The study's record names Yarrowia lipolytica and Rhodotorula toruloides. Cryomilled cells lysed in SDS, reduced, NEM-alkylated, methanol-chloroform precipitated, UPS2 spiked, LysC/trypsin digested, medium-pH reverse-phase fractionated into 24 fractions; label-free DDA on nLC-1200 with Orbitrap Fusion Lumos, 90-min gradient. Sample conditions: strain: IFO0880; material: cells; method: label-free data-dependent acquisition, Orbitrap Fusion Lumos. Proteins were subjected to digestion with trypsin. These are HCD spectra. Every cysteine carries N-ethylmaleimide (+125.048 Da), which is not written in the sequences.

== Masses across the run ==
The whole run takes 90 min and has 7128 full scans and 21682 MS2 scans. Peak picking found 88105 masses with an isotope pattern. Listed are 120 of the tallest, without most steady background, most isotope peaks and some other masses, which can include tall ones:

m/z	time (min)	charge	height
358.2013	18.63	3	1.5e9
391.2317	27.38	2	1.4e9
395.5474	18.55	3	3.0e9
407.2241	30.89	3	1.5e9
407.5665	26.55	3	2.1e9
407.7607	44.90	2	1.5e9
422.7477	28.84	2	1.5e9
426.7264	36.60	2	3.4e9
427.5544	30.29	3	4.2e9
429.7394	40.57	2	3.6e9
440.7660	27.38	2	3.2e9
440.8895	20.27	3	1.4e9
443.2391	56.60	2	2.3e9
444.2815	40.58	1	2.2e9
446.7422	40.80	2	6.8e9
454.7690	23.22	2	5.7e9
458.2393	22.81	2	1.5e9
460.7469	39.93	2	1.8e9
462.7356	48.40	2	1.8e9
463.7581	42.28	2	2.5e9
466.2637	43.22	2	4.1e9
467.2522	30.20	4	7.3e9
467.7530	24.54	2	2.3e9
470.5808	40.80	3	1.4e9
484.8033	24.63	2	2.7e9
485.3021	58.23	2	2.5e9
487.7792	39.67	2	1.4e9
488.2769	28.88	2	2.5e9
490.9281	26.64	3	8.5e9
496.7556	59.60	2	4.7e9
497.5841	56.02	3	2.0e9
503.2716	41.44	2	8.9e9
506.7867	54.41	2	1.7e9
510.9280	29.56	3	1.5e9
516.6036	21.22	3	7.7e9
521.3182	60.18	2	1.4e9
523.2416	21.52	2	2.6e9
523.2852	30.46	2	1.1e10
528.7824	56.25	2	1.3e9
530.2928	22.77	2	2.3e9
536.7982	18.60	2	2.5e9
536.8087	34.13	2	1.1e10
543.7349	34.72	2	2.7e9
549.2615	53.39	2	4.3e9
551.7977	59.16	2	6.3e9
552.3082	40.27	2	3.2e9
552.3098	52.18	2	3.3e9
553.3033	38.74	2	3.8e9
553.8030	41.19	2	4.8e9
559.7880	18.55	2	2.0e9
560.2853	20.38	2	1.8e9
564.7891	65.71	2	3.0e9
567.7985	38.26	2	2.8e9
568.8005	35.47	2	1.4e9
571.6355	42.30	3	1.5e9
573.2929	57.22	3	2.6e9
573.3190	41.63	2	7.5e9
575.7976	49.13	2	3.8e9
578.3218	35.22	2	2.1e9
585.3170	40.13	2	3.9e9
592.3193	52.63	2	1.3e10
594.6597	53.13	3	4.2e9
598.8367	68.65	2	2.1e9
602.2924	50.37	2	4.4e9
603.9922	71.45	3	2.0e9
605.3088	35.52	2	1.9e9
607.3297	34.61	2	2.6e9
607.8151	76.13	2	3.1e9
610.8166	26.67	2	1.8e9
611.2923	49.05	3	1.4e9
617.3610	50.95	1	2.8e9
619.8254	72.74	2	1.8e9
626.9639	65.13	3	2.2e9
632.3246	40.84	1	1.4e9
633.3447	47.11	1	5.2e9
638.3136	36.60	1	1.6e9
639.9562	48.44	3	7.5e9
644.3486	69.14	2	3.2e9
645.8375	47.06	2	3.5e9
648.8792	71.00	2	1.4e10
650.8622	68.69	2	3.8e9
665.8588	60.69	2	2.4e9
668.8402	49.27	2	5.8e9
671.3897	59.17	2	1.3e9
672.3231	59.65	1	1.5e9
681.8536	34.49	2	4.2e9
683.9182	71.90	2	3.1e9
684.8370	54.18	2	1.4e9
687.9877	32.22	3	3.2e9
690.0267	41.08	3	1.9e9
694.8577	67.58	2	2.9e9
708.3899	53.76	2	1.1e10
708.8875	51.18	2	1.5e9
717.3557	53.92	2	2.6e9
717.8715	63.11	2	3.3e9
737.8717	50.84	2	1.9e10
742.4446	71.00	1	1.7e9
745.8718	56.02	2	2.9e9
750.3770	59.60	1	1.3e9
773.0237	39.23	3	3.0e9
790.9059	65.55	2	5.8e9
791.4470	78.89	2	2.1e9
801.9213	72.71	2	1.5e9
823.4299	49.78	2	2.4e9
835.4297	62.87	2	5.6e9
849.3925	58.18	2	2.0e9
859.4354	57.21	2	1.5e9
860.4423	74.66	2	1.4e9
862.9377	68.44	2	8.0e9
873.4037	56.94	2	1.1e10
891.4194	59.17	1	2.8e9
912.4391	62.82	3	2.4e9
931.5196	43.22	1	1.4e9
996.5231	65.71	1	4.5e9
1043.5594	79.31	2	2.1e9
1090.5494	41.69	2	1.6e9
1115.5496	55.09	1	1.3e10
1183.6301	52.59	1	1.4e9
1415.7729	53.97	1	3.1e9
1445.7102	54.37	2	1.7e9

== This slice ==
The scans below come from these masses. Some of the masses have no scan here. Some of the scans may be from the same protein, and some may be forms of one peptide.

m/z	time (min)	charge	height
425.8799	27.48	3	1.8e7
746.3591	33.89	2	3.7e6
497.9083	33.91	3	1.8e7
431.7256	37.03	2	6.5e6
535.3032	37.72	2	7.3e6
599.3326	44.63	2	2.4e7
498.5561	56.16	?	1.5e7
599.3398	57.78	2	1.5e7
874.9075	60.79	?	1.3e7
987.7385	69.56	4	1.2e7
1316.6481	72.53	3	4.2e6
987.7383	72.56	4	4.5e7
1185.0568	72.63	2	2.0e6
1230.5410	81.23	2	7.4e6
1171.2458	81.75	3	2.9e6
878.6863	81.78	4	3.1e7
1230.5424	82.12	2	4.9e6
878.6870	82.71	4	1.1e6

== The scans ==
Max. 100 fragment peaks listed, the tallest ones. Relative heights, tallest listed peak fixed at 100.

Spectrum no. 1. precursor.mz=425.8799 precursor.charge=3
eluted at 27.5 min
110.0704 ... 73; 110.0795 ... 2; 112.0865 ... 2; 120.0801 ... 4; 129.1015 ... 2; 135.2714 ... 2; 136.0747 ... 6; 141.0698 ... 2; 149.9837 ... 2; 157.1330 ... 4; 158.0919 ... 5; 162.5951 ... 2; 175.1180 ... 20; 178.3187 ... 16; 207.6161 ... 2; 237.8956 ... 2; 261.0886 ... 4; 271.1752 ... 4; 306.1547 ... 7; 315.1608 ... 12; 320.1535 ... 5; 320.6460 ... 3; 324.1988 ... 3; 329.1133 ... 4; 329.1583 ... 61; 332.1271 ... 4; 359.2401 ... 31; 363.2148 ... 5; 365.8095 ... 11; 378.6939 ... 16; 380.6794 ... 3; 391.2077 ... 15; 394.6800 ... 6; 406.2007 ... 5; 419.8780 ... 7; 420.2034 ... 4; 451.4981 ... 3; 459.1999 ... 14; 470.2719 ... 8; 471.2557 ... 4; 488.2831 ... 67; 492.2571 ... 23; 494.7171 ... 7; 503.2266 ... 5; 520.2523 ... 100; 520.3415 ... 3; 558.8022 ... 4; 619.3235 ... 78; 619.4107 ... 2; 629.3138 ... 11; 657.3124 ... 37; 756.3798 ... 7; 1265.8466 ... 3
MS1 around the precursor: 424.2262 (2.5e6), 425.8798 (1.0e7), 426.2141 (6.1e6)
Matched peaks: 175.12: y1, 359.24: y3, 488.28: y4, 619.32: y5, 756.38: y6, 378.69: y6^2, 391.21: b3, 520.25: b4, 657.31: b5, 329.16: b5^2, 394.68: b6^2, 459.20: b7^2, 494.72: b8^2, 158.09: y1-NH3, 271.18: y2-NH3, 470.27: y4-H2O, 471.26: y4-NH3, 503.23: b4-NH3, 320.15: b5-H2O^2, 320.65: b5-NH3^2, 363.21: a3, 492.26: a4, 629.31: a5, 419.88: p-H2O^3, 420.20: p-NH3^3, 261.09: int ME, 332.13: int MEA, 110.07: immonium H, 112.09: immonium R-NH3, 120.08: immonium F
Candidate: RSFEHMEAIR
Estimated confidence: 0.99

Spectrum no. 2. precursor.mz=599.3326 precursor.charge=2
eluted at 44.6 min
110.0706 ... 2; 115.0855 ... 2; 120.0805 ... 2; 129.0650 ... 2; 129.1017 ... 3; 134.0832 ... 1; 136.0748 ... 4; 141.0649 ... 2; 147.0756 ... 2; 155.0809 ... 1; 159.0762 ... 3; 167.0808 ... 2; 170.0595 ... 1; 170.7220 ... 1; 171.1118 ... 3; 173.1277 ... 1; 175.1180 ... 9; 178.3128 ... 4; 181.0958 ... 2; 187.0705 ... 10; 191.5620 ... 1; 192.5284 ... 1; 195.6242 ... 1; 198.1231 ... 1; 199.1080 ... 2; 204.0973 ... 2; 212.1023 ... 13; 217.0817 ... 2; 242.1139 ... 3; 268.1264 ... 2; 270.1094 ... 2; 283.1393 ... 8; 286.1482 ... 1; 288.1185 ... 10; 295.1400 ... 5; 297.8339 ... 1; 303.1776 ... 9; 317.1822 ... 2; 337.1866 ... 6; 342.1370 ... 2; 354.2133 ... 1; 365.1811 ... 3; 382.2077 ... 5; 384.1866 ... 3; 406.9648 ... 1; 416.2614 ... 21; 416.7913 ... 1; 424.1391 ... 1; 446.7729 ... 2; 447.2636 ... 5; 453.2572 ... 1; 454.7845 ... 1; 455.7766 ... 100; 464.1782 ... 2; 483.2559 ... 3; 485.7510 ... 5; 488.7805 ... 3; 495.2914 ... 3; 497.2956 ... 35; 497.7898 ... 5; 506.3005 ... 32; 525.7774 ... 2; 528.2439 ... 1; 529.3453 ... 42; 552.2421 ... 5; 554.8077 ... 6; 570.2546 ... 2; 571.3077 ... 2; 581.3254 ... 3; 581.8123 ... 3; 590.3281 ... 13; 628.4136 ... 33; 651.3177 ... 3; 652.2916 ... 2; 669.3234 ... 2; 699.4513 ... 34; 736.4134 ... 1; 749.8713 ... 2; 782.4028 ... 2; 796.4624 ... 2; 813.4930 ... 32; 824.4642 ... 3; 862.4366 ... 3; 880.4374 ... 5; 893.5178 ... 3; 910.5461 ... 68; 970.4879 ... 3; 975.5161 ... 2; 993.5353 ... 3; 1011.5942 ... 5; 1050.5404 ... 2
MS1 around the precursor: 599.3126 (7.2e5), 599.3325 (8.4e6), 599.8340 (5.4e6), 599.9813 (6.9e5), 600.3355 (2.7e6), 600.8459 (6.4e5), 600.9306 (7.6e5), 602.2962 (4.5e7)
Matched peaks: 175.12: y1, 303.18: y2, 416.26: y3, 529.35: y4, 628.41: y5, 699.45: y6, 813.49: y7, 910.55: y8, 455.78: y8^2, 1011.59: y9, 506.30: y9^2, 187.07: b2, 288.12: b3, 570.25: b6, 669.32: b7, 782.40: b8, 286.15: y2-NH3, 796.46: y7-NH3, 893.52: y8-NH3, 447.26: y8-NH3^2, 497.30: y9-H2O^2, 497.79: y9-NH3^2, 554.81: y10-H2O^2, 270.11: b3-H2O, 552.24: b6-H2O, 652.29: b7-NH3, 159.08: a2, 590.33: p-H2O^2, 171.11: int AV, 181.10: int TP-H2O, 199.11: int TP, 212.10: int PN, 217.08: int DT, 283.14: int PNA, 382.21: int PNAV, 384.19: int TPNA, 495.29: int PNAVI
Candidate: ADTPNAVILQR
Estimated confidence: 0.99

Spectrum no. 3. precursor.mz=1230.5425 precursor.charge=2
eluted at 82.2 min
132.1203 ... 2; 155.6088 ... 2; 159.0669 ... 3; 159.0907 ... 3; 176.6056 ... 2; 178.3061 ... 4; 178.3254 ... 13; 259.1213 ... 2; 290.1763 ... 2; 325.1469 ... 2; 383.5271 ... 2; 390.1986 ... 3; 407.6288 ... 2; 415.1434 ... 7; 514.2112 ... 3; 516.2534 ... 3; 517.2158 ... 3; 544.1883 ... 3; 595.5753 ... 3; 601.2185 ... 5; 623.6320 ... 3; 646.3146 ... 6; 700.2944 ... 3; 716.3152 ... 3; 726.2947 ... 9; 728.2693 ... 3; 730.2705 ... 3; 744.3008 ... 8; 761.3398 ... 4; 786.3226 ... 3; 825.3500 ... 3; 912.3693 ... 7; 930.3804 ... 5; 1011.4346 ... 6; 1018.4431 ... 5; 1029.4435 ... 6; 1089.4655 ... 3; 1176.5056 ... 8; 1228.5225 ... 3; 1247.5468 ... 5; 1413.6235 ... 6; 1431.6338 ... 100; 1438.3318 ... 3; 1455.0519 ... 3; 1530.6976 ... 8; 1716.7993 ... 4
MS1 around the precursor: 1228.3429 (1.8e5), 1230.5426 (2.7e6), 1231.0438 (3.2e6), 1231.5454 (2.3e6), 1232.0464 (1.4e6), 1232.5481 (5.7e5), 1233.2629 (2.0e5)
Matched peaks: 390.20: y4, 646.31: y6, 761.34: y7, 1018.44: y10, 1176.51: y12, 1247.55: y13, 1431.63: y15, 716.32: y15^2, 1530.70: y16, 744.30: b5, 930.38: b6, 1029.44: b7, 1413.62: y15-H2O, 726.29: b5-H2O, 912.37: b6-H2O, 1011.43: b7-H2O, 415.14: int WC, 514.21: int CWV, 544.19: int EWC, 601.22: int WCW, 700.29: int WCWV, 159.09: immonium W
Candidate: SIEWCWVPSASAGEADQQGEGK
Estimated confidence: 0.99

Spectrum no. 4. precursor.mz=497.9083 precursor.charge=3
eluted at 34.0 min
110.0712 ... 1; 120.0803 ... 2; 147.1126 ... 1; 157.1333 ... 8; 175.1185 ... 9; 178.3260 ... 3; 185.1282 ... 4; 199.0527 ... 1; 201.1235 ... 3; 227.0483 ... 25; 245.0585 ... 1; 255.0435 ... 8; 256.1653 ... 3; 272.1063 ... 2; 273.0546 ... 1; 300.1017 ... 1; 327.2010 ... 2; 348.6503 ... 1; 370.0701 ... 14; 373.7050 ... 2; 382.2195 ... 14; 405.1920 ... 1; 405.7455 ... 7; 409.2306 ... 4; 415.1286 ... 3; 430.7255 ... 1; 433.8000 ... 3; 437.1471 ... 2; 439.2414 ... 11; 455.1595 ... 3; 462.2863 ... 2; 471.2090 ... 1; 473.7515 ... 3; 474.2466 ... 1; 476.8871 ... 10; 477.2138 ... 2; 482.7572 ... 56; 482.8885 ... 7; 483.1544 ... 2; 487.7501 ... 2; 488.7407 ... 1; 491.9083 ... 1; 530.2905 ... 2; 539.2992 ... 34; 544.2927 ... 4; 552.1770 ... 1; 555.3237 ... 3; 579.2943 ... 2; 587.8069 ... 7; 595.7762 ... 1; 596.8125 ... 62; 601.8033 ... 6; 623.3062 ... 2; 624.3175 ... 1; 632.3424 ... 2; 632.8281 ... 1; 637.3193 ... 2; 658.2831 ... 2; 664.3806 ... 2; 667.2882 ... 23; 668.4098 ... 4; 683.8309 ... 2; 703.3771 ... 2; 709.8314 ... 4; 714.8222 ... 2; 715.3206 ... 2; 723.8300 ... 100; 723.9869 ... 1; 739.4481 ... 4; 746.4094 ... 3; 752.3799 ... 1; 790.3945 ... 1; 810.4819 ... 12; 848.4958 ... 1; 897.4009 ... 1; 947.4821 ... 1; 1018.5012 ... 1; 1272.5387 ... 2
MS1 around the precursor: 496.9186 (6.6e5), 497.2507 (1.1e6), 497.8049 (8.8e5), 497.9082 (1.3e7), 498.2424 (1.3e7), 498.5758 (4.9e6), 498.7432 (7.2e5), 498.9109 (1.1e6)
Matched peaks: 175.12: y1, 409.23: y3, 382.22: y6^2, 439.24: y7^2, 482.76: y8^2, 539.30: y9^2, 596.81: y10^2, 300.10: b2, 415.13: b3, 746.41: y6-NH3, 373.71: y6-NH3^2, 430.73: y7-NH3^2, 947.48: y8-NH3, 473.75: y8-H2O^2, 474.25: y8-NH3^2, 530.29: y9-H2O^2, 587.81: y10-H2O^2, 272.11: a2, 491.91: p-H2O^3, 201.12: int IS, 110.07: immonium H
Candidate: CADISNPTRPHR
Estimated confidence: 0.99

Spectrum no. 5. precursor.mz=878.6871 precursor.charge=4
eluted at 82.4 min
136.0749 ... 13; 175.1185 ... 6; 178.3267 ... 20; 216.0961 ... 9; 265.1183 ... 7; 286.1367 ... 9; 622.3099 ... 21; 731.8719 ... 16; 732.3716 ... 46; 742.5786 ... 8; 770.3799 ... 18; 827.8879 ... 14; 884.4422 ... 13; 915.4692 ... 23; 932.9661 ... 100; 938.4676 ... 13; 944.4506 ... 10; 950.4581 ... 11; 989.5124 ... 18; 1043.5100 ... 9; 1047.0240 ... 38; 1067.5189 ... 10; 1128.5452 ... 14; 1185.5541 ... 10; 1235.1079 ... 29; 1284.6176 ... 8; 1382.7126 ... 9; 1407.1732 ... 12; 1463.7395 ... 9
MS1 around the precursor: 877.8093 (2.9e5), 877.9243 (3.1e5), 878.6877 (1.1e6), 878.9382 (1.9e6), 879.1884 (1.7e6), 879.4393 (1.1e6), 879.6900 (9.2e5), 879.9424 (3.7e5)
Matched peaks: 175.12: y1, 915.47: y7, 770.38: y13^2, 827.89: y14^2, 884.44: y15^2, 932.97: y16^2, 622.31: y16^3, 989.51: y17^2, 1047.02: y18^2, 1128.55: y19^2, 1185.55: y20^2, 1235.11: y21^2, 1407.17: y24^2, 938.47: y24^3, 286.14: b3, 944.45: b9, 1043.51: b10, 216.10: int SQ, 265.12: int TY, 136.07: immonium Y
Candidate: GIDVSQVNMVVNYDLPLDAQGRPDPETYLHR
Estimated confidence: 0.90

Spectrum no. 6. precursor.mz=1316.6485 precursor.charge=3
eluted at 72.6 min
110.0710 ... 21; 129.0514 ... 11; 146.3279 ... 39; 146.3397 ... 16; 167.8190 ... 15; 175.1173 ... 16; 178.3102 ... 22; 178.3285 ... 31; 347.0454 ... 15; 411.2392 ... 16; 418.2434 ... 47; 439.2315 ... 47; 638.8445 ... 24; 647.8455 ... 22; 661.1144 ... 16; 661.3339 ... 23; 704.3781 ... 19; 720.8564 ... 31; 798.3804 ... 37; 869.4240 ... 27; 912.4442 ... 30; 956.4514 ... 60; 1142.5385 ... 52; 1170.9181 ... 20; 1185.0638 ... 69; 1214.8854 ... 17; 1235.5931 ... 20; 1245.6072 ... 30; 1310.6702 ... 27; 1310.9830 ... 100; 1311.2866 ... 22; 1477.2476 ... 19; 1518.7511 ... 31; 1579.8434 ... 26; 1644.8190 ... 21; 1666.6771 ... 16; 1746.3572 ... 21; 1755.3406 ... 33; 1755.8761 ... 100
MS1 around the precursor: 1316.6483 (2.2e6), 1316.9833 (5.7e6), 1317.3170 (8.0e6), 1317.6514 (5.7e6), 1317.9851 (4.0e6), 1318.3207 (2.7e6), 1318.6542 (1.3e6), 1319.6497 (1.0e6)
Matched peaks: 175.12: y1, 418.24: y4, 661.33: y6, 798.38: y7, 869.42: y8, 956.45: y9, 1142.54: y10, 720.86: y13^2, 1185.06: y22^2, 1235.59: y23^2, 1518.75: y29^2, 1755.34: y34^2, 439.23: b4, 912.44: b9, 647.85: b13^2, 704.38: b14^2, 1579.84: b16, 1746.36: y34-H2O^2, 1245.61: b25-H2O^2, 411.24: a4, 1310.67: p-H2O^3, 1310.98: p-NH3^3, 110.07: immonium H
Candidate: TLSHPTSTSPITALATPVSSSVQEDGQIWSAHQDGSVR
Estimated confidence: 0.90

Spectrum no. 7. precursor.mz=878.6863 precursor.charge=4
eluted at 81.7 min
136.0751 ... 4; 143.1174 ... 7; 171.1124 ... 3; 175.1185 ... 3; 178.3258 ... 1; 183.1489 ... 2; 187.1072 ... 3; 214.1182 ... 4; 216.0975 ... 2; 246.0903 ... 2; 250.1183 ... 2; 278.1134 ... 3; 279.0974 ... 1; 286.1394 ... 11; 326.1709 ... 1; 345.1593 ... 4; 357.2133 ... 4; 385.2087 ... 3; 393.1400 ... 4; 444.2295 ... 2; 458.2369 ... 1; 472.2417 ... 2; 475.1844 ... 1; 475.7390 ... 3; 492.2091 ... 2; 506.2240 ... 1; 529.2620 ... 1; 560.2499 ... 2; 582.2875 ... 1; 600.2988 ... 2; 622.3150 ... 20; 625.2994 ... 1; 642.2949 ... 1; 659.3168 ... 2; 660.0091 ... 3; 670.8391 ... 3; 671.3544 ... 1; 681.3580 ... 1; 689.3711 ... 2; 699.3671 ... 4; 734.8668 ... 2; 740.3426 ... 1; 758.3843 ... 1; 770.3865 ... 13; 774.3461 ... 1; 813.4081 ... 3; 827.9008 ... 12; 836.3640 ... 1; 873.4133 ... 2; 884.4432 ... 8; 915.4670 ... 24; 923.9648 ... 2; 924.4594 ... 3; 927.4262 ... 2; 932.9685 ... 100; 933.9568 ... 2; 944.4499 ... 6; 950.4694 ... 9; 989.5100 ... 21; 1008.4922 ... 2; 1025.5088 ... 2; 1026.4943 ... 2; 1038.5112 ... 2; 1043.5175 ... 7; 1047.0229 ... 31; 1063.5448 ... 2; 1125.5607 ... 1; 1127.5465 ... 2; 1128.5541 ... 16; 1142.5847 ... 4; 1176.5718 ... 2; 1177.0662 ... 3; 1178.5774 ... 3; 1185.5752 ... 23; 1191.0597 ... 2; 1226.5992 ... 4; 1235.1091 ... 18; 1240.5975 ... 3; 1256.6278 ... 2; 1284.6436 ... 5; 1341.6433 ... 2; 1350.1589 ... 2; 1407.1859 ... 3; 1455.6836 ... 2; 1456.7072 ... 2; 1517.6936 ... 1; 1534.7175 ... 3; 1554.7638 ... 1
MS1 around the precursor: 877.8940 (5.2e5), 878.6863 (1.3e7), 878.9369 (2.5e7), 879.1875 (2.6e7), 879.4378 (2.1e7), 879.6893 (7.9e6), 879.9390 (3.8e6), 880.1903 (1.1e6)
The same precursor as scan 5. Shared peaks include scan 5's y16^2, y16^3, y17^2, y18^2, y19^2, y20^2, y21^2 and y24^2.
Matched peaks: 175.12: y1, 689.37: y5, 915.47: y7, 458.24: y7^2, 1127.55: y9, 670.84: y11^2, 734.87: y12^2, 770.39: y13^2, 827.90: y14^2, 884.44: y15^2, 932.97: y16^2, 622.32: y16^3, 989.51: y17^2, 660.01: y17^3, 1047.02: y18^2, 1128.55: y19^2, 1185.58: y20^2, 1235.11: y21^2, 1284.64: y22^2, 1350.16: y23^2, 1407.19: y24^2, 1456.71: y25^2, 171.11: b2, 286.14: b3, 385.21: b4, 472.24: b5, 600.30: b6, 699.37: b7, 813.41: b8, 944.45: b9, 1043.52: b10, 1142.58: b11, 1256.63: b12, 1534.72: b14, 923.96: y16-H2O^2, 924.46: y16-NH3^2, 1038.51: y18-NH3^2, 1176.57: y20-H2O^2, 1177.07: y20-NH3^2, 1226.60: y21-NH3^2, 1341.64: y23-NH3^2, 582.29: b6-H2O, 681.36: b7-H2O, 927.43: b9-NH3, 1025.51: b10-H2O, 1026.49: b10-NH3, 1125.56: b11-NH3, 1517.69: b14-NH3, 143.12: a2, 357.21: a4, 187.11: int VS, 214.12: int VN, 216.10: int SQ, 246.09: int NM, 250.12: int NY-CO, 278.11: int NY, 279.10: int YD, 326.17: int DLP, 345.16: int VNM, 393.14: int NYD, 444.23: int VNMV, 492.21: int VNYD, 506.22: int NYDL, 136.08: immonium Y
Candidate: GIDVSQVNMVVNYDLPLDAQGRPDPETYLHR
Estimated confidence: 0.99

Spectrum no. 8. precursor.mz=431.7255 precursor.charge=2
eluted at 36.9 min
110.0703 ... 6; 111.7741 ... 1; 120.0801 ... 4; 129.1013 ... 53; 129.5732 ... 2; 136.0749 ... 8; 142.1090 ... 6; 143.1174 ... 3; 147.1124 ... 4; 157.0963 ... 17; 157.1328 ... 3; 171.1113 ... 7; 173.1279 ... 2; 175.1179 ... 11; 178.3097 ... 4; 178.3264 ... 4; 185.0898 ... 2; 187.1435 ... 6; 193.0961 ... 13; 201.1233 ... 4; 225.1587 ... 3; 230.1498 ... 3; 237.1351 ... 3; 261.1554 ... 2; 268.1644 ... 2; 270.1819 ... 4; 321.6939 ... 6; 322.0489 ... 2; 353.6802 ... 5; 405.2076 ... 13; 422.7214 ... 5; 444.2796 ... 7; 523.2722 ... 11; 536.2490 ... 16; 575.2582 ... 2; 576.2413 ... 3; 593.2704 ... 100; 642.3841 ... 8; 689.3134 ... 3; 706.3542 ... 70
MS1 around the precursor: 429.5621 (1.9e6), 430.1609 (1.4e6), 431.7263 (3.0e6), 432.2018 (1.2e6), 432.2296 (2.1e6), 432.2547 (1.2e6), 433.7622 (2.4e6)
Matched peaks: 175.12: y1, 405.21: y3, 536.25: y4, 593.27: y5, 706.35: y6, 353.68: y6^2, 157.10: b2, 270.18: b3, 575.26: y5-H2O, 576.24: y5-NH3, 129.10: a2, 422.72: p-H2O^2, 143.12: int LG-CO, 171.11: int LG
Candidate: GVLGMTER
Estimated confidence: 0.90

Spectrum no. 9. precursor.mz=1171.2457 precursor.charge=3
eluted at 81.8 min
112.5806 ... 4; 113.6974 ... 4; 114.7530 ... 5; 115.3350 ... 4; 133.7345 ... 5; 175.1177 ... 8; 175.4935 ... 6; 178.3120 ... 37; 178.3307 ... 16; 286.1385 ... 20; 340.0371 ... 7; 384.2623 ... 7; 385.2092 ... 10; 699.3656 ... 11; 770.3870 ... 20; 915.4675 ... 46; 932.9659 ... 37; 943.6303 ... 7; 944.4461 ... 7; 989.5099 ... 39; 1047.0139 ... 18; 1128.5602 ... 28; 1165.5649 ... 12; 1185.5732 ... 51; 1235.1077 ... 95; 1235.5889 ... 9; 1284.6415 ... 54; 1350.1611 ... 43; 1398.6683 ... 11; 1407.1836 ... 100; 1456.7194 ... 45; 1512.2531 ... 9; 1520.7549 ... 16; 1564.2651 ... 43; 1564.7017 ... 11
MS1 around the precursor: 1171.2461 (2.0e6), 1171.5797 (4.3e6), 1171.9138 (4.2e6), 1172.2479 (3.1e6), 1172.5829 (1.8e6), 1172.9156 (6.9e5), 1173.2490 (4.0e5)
Same neutral mass as scan 7, in a different charge state and at about the same time. Recurring here: scan 7's y18^2, y19^2, y20^2, y21^2, y22^2, y23^2, y24^2 and y25^2.
Matched peaks: 175.12: y1, 915.47: y7, 770.39: y13^2, 932.97: y16^2, 989.51: y17^2, 1047.01: y18^2, 1128.56: y19^2, 1185.57: y20^2, 1235.11: y21^2, 1284.64: y22^2, 1350.16: y23^2, 1407.18: y24^2, 1456.72: y25^2, 1520.75: y26^2, 1564.27: y27^2, 286.14: b3, 385.21: b4, 699.37: b7, 944.45: b9, 1398.67: y24-NH3^2, 1165.56: p-NH3^3
Candidate: GIDVSQVNMVVNYDLPLDAQGRPDPETYLHR
Estimated confidence: 0.99

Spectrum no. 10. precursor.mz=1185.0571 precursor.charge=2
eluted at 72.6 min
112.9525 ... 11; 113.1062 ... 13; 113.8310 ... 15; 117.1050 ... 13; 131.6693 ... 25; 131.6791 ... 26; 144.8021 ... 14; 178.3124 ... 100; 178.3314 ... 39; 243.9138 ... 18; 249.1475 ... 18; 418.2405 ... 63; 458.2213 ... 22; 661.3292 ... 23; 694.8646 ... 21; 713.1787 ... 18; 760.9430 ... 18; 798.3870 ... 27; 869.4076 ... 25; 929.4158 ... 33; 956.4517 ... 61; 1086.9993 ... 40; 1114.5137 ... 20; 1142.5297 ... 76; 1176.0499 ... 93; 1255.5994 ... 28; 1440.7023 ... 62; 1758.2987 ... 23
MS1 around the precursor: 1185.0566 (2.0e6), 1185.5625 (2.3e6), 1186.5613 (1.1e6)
Matched peaks: 418.24: y4, 661.33: y6, 798.39: y7, 869.41: y8, 956.45: y9, 1142.53: y10, 1255.60: y11, 1440.70: y13, 1087.00: y20^2, 458.22: b5, 929.42: b9, 1114.51: b11, 1176.05: p-H2O^2
Candidate: PVSSSVQEDGQIWSAHQDGSVR
Estimated confidence: 0.45
Other candidates: PVSSSVQEDGQLWSAHQDGSVR - 0.45

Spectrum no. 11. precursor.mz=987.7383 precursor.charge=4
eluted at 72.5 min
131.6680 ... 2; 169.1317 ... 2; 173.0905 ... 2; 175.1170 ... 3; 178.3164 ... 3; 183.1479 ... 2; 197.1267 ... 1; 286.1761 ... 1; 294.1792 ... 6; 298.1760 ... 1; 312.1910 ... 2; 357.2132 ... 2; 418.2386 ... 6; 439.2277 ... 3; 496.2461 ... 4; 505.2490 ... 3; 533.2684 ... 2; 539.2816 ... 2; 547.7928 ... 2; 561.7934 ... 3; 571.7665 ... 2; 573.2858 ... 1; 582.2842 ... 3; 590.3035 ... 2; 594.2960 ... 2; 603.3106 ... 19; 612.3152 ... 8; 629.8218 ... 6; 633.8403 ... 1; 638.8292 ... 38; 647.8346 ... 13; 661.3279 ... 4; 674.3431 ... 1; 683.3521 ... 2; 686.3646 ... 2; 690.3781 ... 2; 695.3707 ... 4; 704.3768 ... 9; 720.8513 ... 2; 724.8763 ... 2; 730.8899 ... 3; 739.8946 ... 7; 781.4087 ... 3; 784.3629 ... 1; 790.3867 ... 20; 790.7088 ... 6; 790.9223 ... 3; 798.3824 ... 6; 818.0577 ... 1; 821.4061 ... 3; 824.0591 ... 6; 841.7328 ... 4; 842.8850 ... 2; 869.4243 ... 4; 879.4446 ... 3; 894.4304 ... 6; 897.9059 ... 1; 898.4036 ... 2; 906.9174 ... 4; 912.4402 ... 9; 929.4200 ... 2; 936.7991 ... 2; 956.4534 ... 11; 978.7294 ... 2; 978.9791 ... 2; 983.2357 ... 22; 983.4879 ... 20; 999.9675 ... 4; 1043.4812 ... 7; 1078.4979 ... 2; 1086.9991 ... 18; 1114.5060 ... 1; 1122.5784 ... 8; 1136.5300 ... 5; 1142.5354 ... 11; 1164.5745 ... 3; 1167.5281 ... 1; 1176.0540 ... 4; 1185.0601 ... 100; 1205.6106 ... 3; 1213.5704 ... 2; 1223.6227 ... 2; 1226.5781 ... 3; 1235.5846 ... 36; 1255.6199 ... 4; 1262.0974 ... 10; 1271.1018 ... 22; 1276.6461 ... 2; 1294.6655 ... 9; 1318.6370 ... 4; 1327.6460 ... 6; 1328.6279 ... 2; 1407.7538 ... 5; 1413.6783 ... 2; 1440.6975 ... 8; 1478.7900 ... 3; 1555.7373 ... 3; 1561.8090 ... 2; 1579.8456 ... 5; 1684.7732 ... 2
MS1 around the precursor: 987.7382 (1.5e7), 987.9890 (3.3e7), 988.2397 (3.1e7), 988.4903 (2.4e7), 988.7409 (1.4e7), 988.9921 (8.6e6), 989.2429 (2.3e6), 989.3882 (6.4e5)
Same neutral mass as scan 6, at another charge and at about the same time. The peaks in common include that scan's y6, y7, y8, y9, y10, y13^2, y22^2 and y23^2.
Matched peaks: 175.12: y1, 418.24: y4, 533.27: y5, 661.33: y6, 798.38: y7, 869.42: y8, 956.45: y9, 1142.54: y10, 571.77: y10^2, 1255.62: y11, 1440.70: y13, 720.85: y13^2, 1555.74: y14, 1684.77: y15, 842.89: y15^2, 906.92: y16^2, 999.97: y18^2, 1043.48: y19^2, 1087.00: y20^2, 1136.53: y21^2, 1185.06: y22^2, 1235.58: y23^2, 824.06: y23^3, 1271.10: y24^2, 1327.65: y25^2, 1413.68: y27^2, 439.23: b4, 912.44: b9, 505.25: b10^2, 1122.58: b11, 561.79: b11^2, 1223.62: b12, 612.32: b12^2, 1294.67: b13, 647.83: b13^2, 1407.75: b14, 704.38: b14^2, 1478.79: b15, 739.89: b15^2, 1579.85: b16, 897.91: y16-H2O^2, 898.40: y16-NH3^2, 1078.50: y20-NH3^2, 1176.05: y22-H2O^2, 1226.58: y23-H2O^2, 1262.10: y24-H2O^2, 1318.64: y25-H2O^2, 197.13: b2-H2O, 894.43: b9-H2O, 496.25: b10-H2O^2, 1205.61: b12-H2O, 603.31: b12-H2O^2, 1276.65: b13-H2O, 638.83: b13-H2O^2, 695.37: b14-H2O^2, 730.89: b15-H2O^2, 1561.81: b16-H2O, 781.41: b16-H2O^2, 983.24: p-H2O^4, 983.49: p-NH3^4, 173.09: int TA, 286.18: int ITA, 294.18: int PIT-H2O, 298.18: int SPI, 312.19: int PIT, 357.21: int TALA
Candidate: TLSHPTSTSPITALATPVSSSVQEDGQIWSAHQDGSVR
Estimated confidence: 0.99

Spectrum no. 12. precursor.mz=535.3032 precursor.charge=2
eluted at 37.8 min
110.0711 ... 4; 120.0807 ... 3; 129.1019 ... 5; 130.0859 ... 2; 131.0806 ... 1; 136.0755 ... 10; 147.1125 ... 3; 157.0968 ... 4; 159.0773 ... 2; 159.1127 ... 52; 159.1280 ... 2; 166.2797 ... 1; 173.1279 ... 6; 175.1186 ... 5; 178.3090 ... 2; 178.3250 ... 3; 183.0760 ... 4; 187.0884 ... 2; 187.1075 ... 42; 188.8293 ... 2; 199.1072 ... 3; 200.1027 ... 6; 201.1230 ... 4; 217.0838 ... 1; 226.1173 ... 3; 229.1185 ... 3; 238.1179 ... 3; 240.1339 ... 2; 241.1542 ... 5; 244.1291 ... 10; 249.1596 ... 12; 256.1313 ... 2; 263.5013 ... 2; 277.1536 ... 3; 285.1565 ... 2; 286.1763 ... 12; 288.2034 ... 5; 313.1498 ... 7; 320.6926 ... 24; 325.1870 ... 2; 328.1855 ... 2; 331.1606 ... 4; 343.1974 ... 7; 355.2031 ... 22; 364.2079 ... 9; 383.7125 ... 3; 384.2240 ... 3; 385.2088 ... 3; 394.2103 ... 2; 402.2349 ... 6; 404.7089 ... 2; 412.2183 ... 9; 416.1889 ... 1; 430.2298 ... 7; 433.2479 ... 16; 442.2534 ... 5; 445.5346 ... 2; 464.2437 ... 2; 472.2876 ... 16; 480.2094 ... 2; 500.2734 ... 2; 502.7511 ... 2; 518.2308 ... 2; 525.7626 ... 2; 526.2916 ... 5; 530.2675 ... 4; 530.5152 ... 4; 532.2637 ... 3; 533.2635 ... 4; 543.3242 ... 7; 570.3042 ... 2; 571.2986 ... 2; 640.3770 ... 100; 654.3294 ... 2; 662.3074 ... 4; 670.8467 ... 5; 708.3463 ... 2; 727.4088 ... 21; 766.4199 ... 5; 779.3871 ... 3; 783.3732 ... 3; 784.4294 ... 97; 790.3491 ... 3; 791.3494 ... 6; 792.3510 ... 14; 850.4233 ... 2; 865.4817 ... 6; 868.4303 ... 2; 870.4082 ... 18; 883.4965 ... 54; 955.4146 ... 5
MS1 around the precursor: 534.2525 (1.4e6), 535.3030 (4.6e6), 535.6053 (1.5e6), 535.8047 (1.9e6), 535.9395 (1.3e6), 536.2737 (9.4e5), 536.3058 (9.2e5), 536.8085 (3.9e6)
Matched peaks: 175.12: y1, 288.20: y2, 472.29: y4, 543.32: y5, 640.38: y6, 320.69: y6^2, 727.41: y7, 364.21: y7^2, 784.43: y8, 883.50: y9, 442.25: y9^2, 187.11: b2, 286.18: b3, 343.20: b4, 430.23: b5, 355.20: y7-H2O^2, 766.42: y8-H2O, 383.71: y8-H2O^2, 865.48: y9-H2O, 433.25: y9-H2O^2, 325.19: b4-H2O, 412.22: b5-H2O, 159.11: a2, 402.23: a5, 129.10: int VG-CO, 157.10: int VG, 173.13: int SI-CO, 201.12: int SI, 226.12: int VGS-H2O, 238.12: int SPA-H2O, 244.13: int VGS, 256.13: int SPA, 313.15: int GSPA
Candidate: SVVGSPAPSIR
Estimated confidence: 0.99

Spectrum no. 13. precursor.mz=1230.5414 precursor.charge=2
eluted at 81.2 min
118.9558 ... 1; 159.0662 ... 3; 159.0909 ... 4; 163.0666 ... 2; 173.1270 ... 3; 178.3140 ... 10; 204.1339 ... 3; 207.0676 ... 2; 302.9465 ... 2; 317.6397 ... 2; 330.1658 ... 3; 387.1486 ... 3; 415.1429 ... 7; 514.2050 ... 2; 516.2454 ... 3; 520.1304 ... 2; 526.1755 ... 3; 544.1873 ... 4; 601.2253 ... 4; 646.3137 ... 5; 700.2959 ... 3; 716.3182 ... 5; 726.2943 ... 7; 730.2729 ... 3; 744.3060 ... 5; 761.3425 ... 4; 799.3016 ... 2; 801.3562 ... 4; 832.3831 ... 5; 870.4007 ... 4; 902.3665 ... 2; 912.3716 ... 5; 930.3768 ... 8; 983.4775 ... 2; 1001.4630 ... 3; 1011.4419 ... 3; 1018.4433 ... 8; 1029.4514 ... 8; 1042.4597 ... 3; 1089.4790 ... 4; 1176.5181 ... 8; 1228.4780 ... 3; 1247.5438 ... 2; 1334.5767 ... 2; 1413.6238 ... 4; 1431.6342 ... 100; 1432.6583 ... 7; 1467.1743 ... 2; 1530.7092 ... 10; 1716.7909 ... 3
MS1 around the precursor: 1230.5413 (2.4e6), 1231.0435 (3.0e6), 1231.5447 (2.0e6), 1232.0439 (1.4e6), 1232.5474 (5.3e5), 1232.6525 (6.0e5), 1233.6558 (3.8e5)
The same precursor as scan 3. Shared peaks include scan 3's y6, y7, y10, y12, y13, y15, y15^2 and y16.
Matched peaks: 204.13: y2, 646.31: y6, 761.34: y7, 832.38: y8, 1018.44: y10, 1089.48: y11, 1176.52: y12, 1247.54: y13, 1334.58: y14, 1431.63: y15, 716.32: y15^2, 1530.71: y16, 1716.79: y17, 330.17: b3, 516.25: b4, 744.31: b5, 930.38: b6, 1029.45: b7, 1413.62: y15-H2O, 726.29: b5-H2O, 912.37: b6-H2O, 1011.44: b7-H2O, 173.13: a2, 387.15: int WC-CO, 415.14: int WC, 526.18: int EWC-H2O, 544.19: int EWC, 601.23: int WCW, 700.30: int WCWV, 159.09: immonium W
Candidate: SIEWCWVPSASAGEADQQGEGK
Estimated confidence: 0.99

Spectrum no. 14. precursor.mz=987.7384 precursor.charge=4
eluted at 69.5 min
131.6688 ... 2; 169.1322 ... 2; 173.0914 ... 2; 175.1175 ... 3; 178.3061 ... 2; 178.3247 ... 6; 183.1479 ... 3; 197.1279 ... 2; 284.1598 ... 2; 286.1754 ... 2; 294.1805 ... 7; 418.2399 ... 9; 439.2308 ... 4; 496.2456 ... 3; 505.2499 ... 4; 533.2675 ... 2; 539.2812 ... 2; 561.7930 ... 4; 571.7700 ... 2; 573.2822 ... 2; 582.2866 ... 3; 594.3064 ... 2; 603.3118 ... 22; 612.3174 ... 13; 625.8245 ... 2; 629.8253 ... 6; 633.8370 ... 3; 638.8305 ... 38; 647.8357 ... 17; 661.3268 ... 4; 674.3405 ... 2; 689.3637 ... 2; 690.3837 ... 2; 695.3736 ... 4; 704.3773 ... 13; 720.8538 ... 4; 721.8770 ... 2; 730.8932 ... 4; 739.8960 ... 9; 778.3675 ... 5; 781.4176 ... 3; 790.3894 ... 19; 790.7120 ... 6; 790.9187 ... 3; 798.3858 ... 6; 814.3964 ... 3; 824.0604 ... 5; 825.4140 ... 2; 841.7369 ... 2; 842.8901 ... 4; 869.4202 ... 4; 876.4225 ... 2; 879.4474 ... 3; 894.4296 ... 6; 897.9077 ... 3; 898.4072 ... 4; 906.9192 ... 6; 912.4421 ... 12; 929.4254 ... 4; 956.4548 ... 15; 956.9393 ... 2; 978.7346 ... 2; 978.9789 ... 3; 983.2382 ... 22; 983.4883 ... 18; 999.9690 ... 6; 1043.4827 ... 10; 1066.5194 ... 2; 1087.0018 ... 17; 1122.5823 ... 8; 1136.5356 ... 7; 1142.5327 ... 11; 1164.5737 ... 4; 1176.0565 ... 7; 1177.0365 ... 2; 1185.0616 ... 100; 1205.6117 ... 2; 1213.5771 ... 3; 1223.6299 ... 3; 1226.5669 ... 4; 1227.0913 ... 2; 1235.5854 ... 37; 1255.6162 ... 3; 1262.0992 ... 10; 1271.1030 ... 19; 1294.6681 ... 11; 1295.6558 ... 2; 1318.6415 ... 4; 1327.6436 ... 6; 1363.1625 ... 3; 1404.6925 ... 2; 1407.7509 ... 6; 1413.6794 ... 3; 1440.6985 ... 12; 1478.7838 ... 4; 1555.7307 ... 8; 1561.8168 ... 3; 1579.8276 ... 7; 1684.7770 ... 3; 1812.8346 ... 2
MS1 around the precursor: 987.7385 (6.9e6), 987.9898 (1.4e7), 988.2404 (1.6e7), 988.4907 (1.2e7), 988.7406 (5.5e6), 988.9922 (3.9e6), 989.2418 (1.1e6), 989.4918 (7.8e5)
Same precursor as scan 11, but 3 min earlier. Shared peaks include scan 11's y20^2, y21^2, y22^2, y23^2, y23^3, y24^2, y25^2 and y27^2.
Matched peaks: 175.12: y1, 418.24: y4, 533.27: y5, 661.33: y6, 798.39: y7, 869.42: y8, 956.45: y9, 1142.53: y10, 571.77: y10^2, 1255.62: y11, 1440.70: y13, 720.85: y13^2, 1555.73: y14, 778.37: y14^2, 1684.78: y15, 842.89: y15^2, 1812.83: y16, 906.92: y16^2, 999.97: y18^2, 1043.48: y19^2, 1087.00: y20^2, 1136.54: y21^2, 1185.06: y22^2, 1235.59: y23^2, 824.06: y23^3, 1271.10: y24^2, 1327.64: y25^2, 1363.16: y26^2, 1413.68: y27^2, 439.23: b4, 825.41: b8, 912.44: b9, 505.25: b10^2, 1122.58: b11, 561.79: b11^2, 1223.63: b12, 612.32: b12^2, 1294.67: b13, 647.84: b13^2, 1407.75: b14, 704.38: b14^2, 1478.78: b15, 739.90: b15^2, 1579.83: b16, 897.91: y16-H2O^2, 898.41: y16-NH3^2, 1176.06: y22-H2O^2, 1226.57: y23-H2O^2, 1262.10: y24-H2O^2, 1318.64: y25-H2O^2, 1404.69: y27-H2O^2, 197.13: b2-H2O, 284.16: b3-H2O, 894.43: b9-H2O, 496.25: b10-H2O^2, 1205.61: b12-H2O, 603.31: b12-H2O^2, 638.83: b13-H2O^2, 695.37: b14-H2O^2, 730.89: b15-H2O^2, 1561.82: b16-H2O, 781.42: b16-H2O^2, 983.24: p-H2O^4, 983.49: p-NH3^4, 173.09: int TA, 286.18: int ITA
Candidate: TLSHPTSTSPITALATPVSSSVQEDGQIWSAHQDGSVR
Estimated confidence: 0.99

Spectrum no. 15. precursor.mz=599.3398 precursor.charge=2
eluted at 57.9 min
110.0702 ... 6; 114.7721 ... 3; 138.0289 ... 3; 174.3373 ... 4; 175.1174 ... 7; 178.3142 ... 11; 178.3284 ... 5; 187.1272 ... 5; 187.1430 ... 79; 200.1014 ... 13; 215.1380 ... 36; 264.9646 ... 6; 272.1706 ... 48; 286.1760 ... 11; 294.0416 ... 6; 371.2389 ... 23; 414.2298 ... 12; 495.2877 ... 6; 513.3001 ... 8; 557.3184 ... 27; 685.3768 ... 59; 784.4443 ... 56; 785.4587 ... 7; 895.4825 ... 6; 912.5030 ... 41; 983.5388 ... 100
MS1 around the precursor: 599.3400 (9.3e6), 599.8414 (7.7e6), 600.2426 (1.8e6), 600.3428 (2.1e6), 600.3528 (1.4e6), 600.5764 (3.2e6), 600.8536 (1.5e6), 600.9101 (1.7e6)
Matched peaks: 175.12: y1, 272.17: y2, 371.24: y3, 557.32: y4, 685.38: y5, 784.44: y6, 912.50: y7, 983.54: y8, 215.14: b2, 286.18: b3, 414.23: b4, 513.30: b5, 895.48: y7-NH3, 495.29: b5-H2O, 187.14: a2, 200.10: int AQ
Candidate: TLAQVQWVPR
Estimated confidence: 0.99

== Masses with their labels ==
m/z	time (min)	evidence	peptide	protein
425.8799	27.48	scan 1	RSFEHMEAIR	RNA helicase (A0A061AER2)
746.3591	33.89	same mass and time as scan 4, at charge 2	CADISNPTRPHR	Phosphodiesterase (A0A0K3CSJ4)
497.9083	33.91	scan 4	CADISNPTRPHR	Phosphodiesterase (A0A0K3CSJ4)
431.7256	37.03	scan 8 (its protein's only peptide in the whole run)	GVLGMTER	Uncharacterized protein (A0A2T0AEP0) (rests on one peptide)
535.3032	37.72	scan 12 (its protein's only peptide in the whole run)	SVVGSPAPSIR	BY PROTMAP: gi|342320511|gb|EGU12451.1| Proteophosphoglycan ppg4 [Rhodotorula glutinis ATCC 204091] (A0A0K3CDX0) (rests on one peptide)
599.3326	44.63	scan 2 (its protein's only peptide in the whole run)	ADTPNAVILQR	Man(5)GlcNAc(2)-PP-dolichol translocation protein RFT1 (A0A0K3CN63) (rests on one peptide)
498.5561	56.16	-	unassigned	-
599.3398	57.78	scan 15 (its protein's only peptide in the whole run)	TLAQVQWVPR	Mitochondrial carrier domain-containing protein (A0A0K3CJ60) (rests on one peptide)
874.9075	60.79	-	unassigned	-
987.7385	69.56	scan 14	TLSHPTSTSPITALATPVSSSVQEDGQIWSAHQDGSVR	BY PROTMAP: gi|472585965|gb|EMS23507.1| U3 small nucleolar RNA-associated protein 5 [Rhodosporidium toruloides NP11] gi|647395637|emb|CDR37218.1| RHTO0S02e12156g1_1 [Rhodosporidium toruloides] (A0A0K3CHR6)
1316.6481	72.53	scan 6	TLSHPTSTSPITALATPVSSSVQEDGQIWSAHQDGSVR	BY PROTMAP: gi|472585965|gb|EMS23507.1| U3 small nucleolar RNA-associated protein 5 [Rhodosporidium toruloides NP11] gi|647395637|emb|CDR37218.1| RHTO0S02e12156g1_1 [Rhodosporidium toruloides] (A0A0K3CHR6)
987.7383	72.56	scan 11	TLSHPTSTSPITALATPVSSSVQEDGQIWSAHQDGSVR	BY PROTMAP: gi|472585965|gb|EMS23507.1| U3 small nucleolar RNA-associated protein 5 [Rhodosporidium toruloides NP11] gi|647395637|emb|CDR37218.1| RHTO0S02e12156g1_1 [Rhodosporidium toruloides] (A0A0K3CHR6)
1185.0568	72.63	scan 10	PVSSSVQEDGQIWSAHQDGSVR (I or L uncertain)	BY PROTMAP: gi|472585965|gb|EMS23507.1| U3 small nucleolar RNA-associated protein 5 [Rhodosporidium toruloides NP11] gi|647395637|emb|CDR37218.1| RHTO0S02e12156g1_1 [Rhodosporidium toruloides] (A0A0K3CHR6)
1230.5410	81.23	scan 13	SIEWCWVPSASAGEADQQGEGK	BY PROTMAP: gi|472585965|gb|EMS23507.1| U3 small nucleolar RNA-associated protein 5 [Rhodosporidium toruloides NP11] gi|647395637|emb|CDR37218.1| RHTO0S02e12156g1_1 [Rhodosporidium toruloides] (A0A0K3CHR6)
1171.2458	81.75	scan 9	GIDVSQVNMVVNYDLPLDAQGRPDPETYLHR	RNA helicase (A0A061AER2)
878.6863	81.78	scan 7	GIDVSQVNMVVNYDLPLDAQGRPDPETYLHR	RNA helicase (A0A061AER2)
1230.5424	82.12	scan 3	SIEWCWVPSASAGEADQQGEGK	BY PROTMAP: gi|472585965|gb|EMS23507.1| U3 small nucleolar RNA-associated protein 5 [Rhodosporidium toruloides NP11] gi|647395637|emb|CDR37218.1| RHTO0S02e12156g1_1 [Rhodosporidium toruloides] (A0A0K3CHR6)
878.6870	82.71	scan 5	GIDVSQVNMVVNYDLPLDAQGRPDPETYLHR	RNA helicase (A0A061AER2)

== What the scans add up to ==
- Scans 1, 5, 7 and 9: 2 peptides of RNA helicase (RHTO0S_01e13058g, A0A061AER2). These scans cover residues 388-418 and 439-448 of its 476 residues.
- Scans 3, 6, 10, 11, 13 and 14: 3 peptides of BY PROTMAP: gi|472585965|gb|EMS23507.1| U3 small nucleolar RNA-associated protein 5 [Rhodosporidium toruloides NP11] gi|647395637|emb|CDR37218.1| RHTO0S02e12156g1_1 [Rhodosporidium toruloides] (FGENESH: predicted gene_5.162, A0A0K3CHR6). These scans cover residues 79-100 and 155-192 of its 871 residues.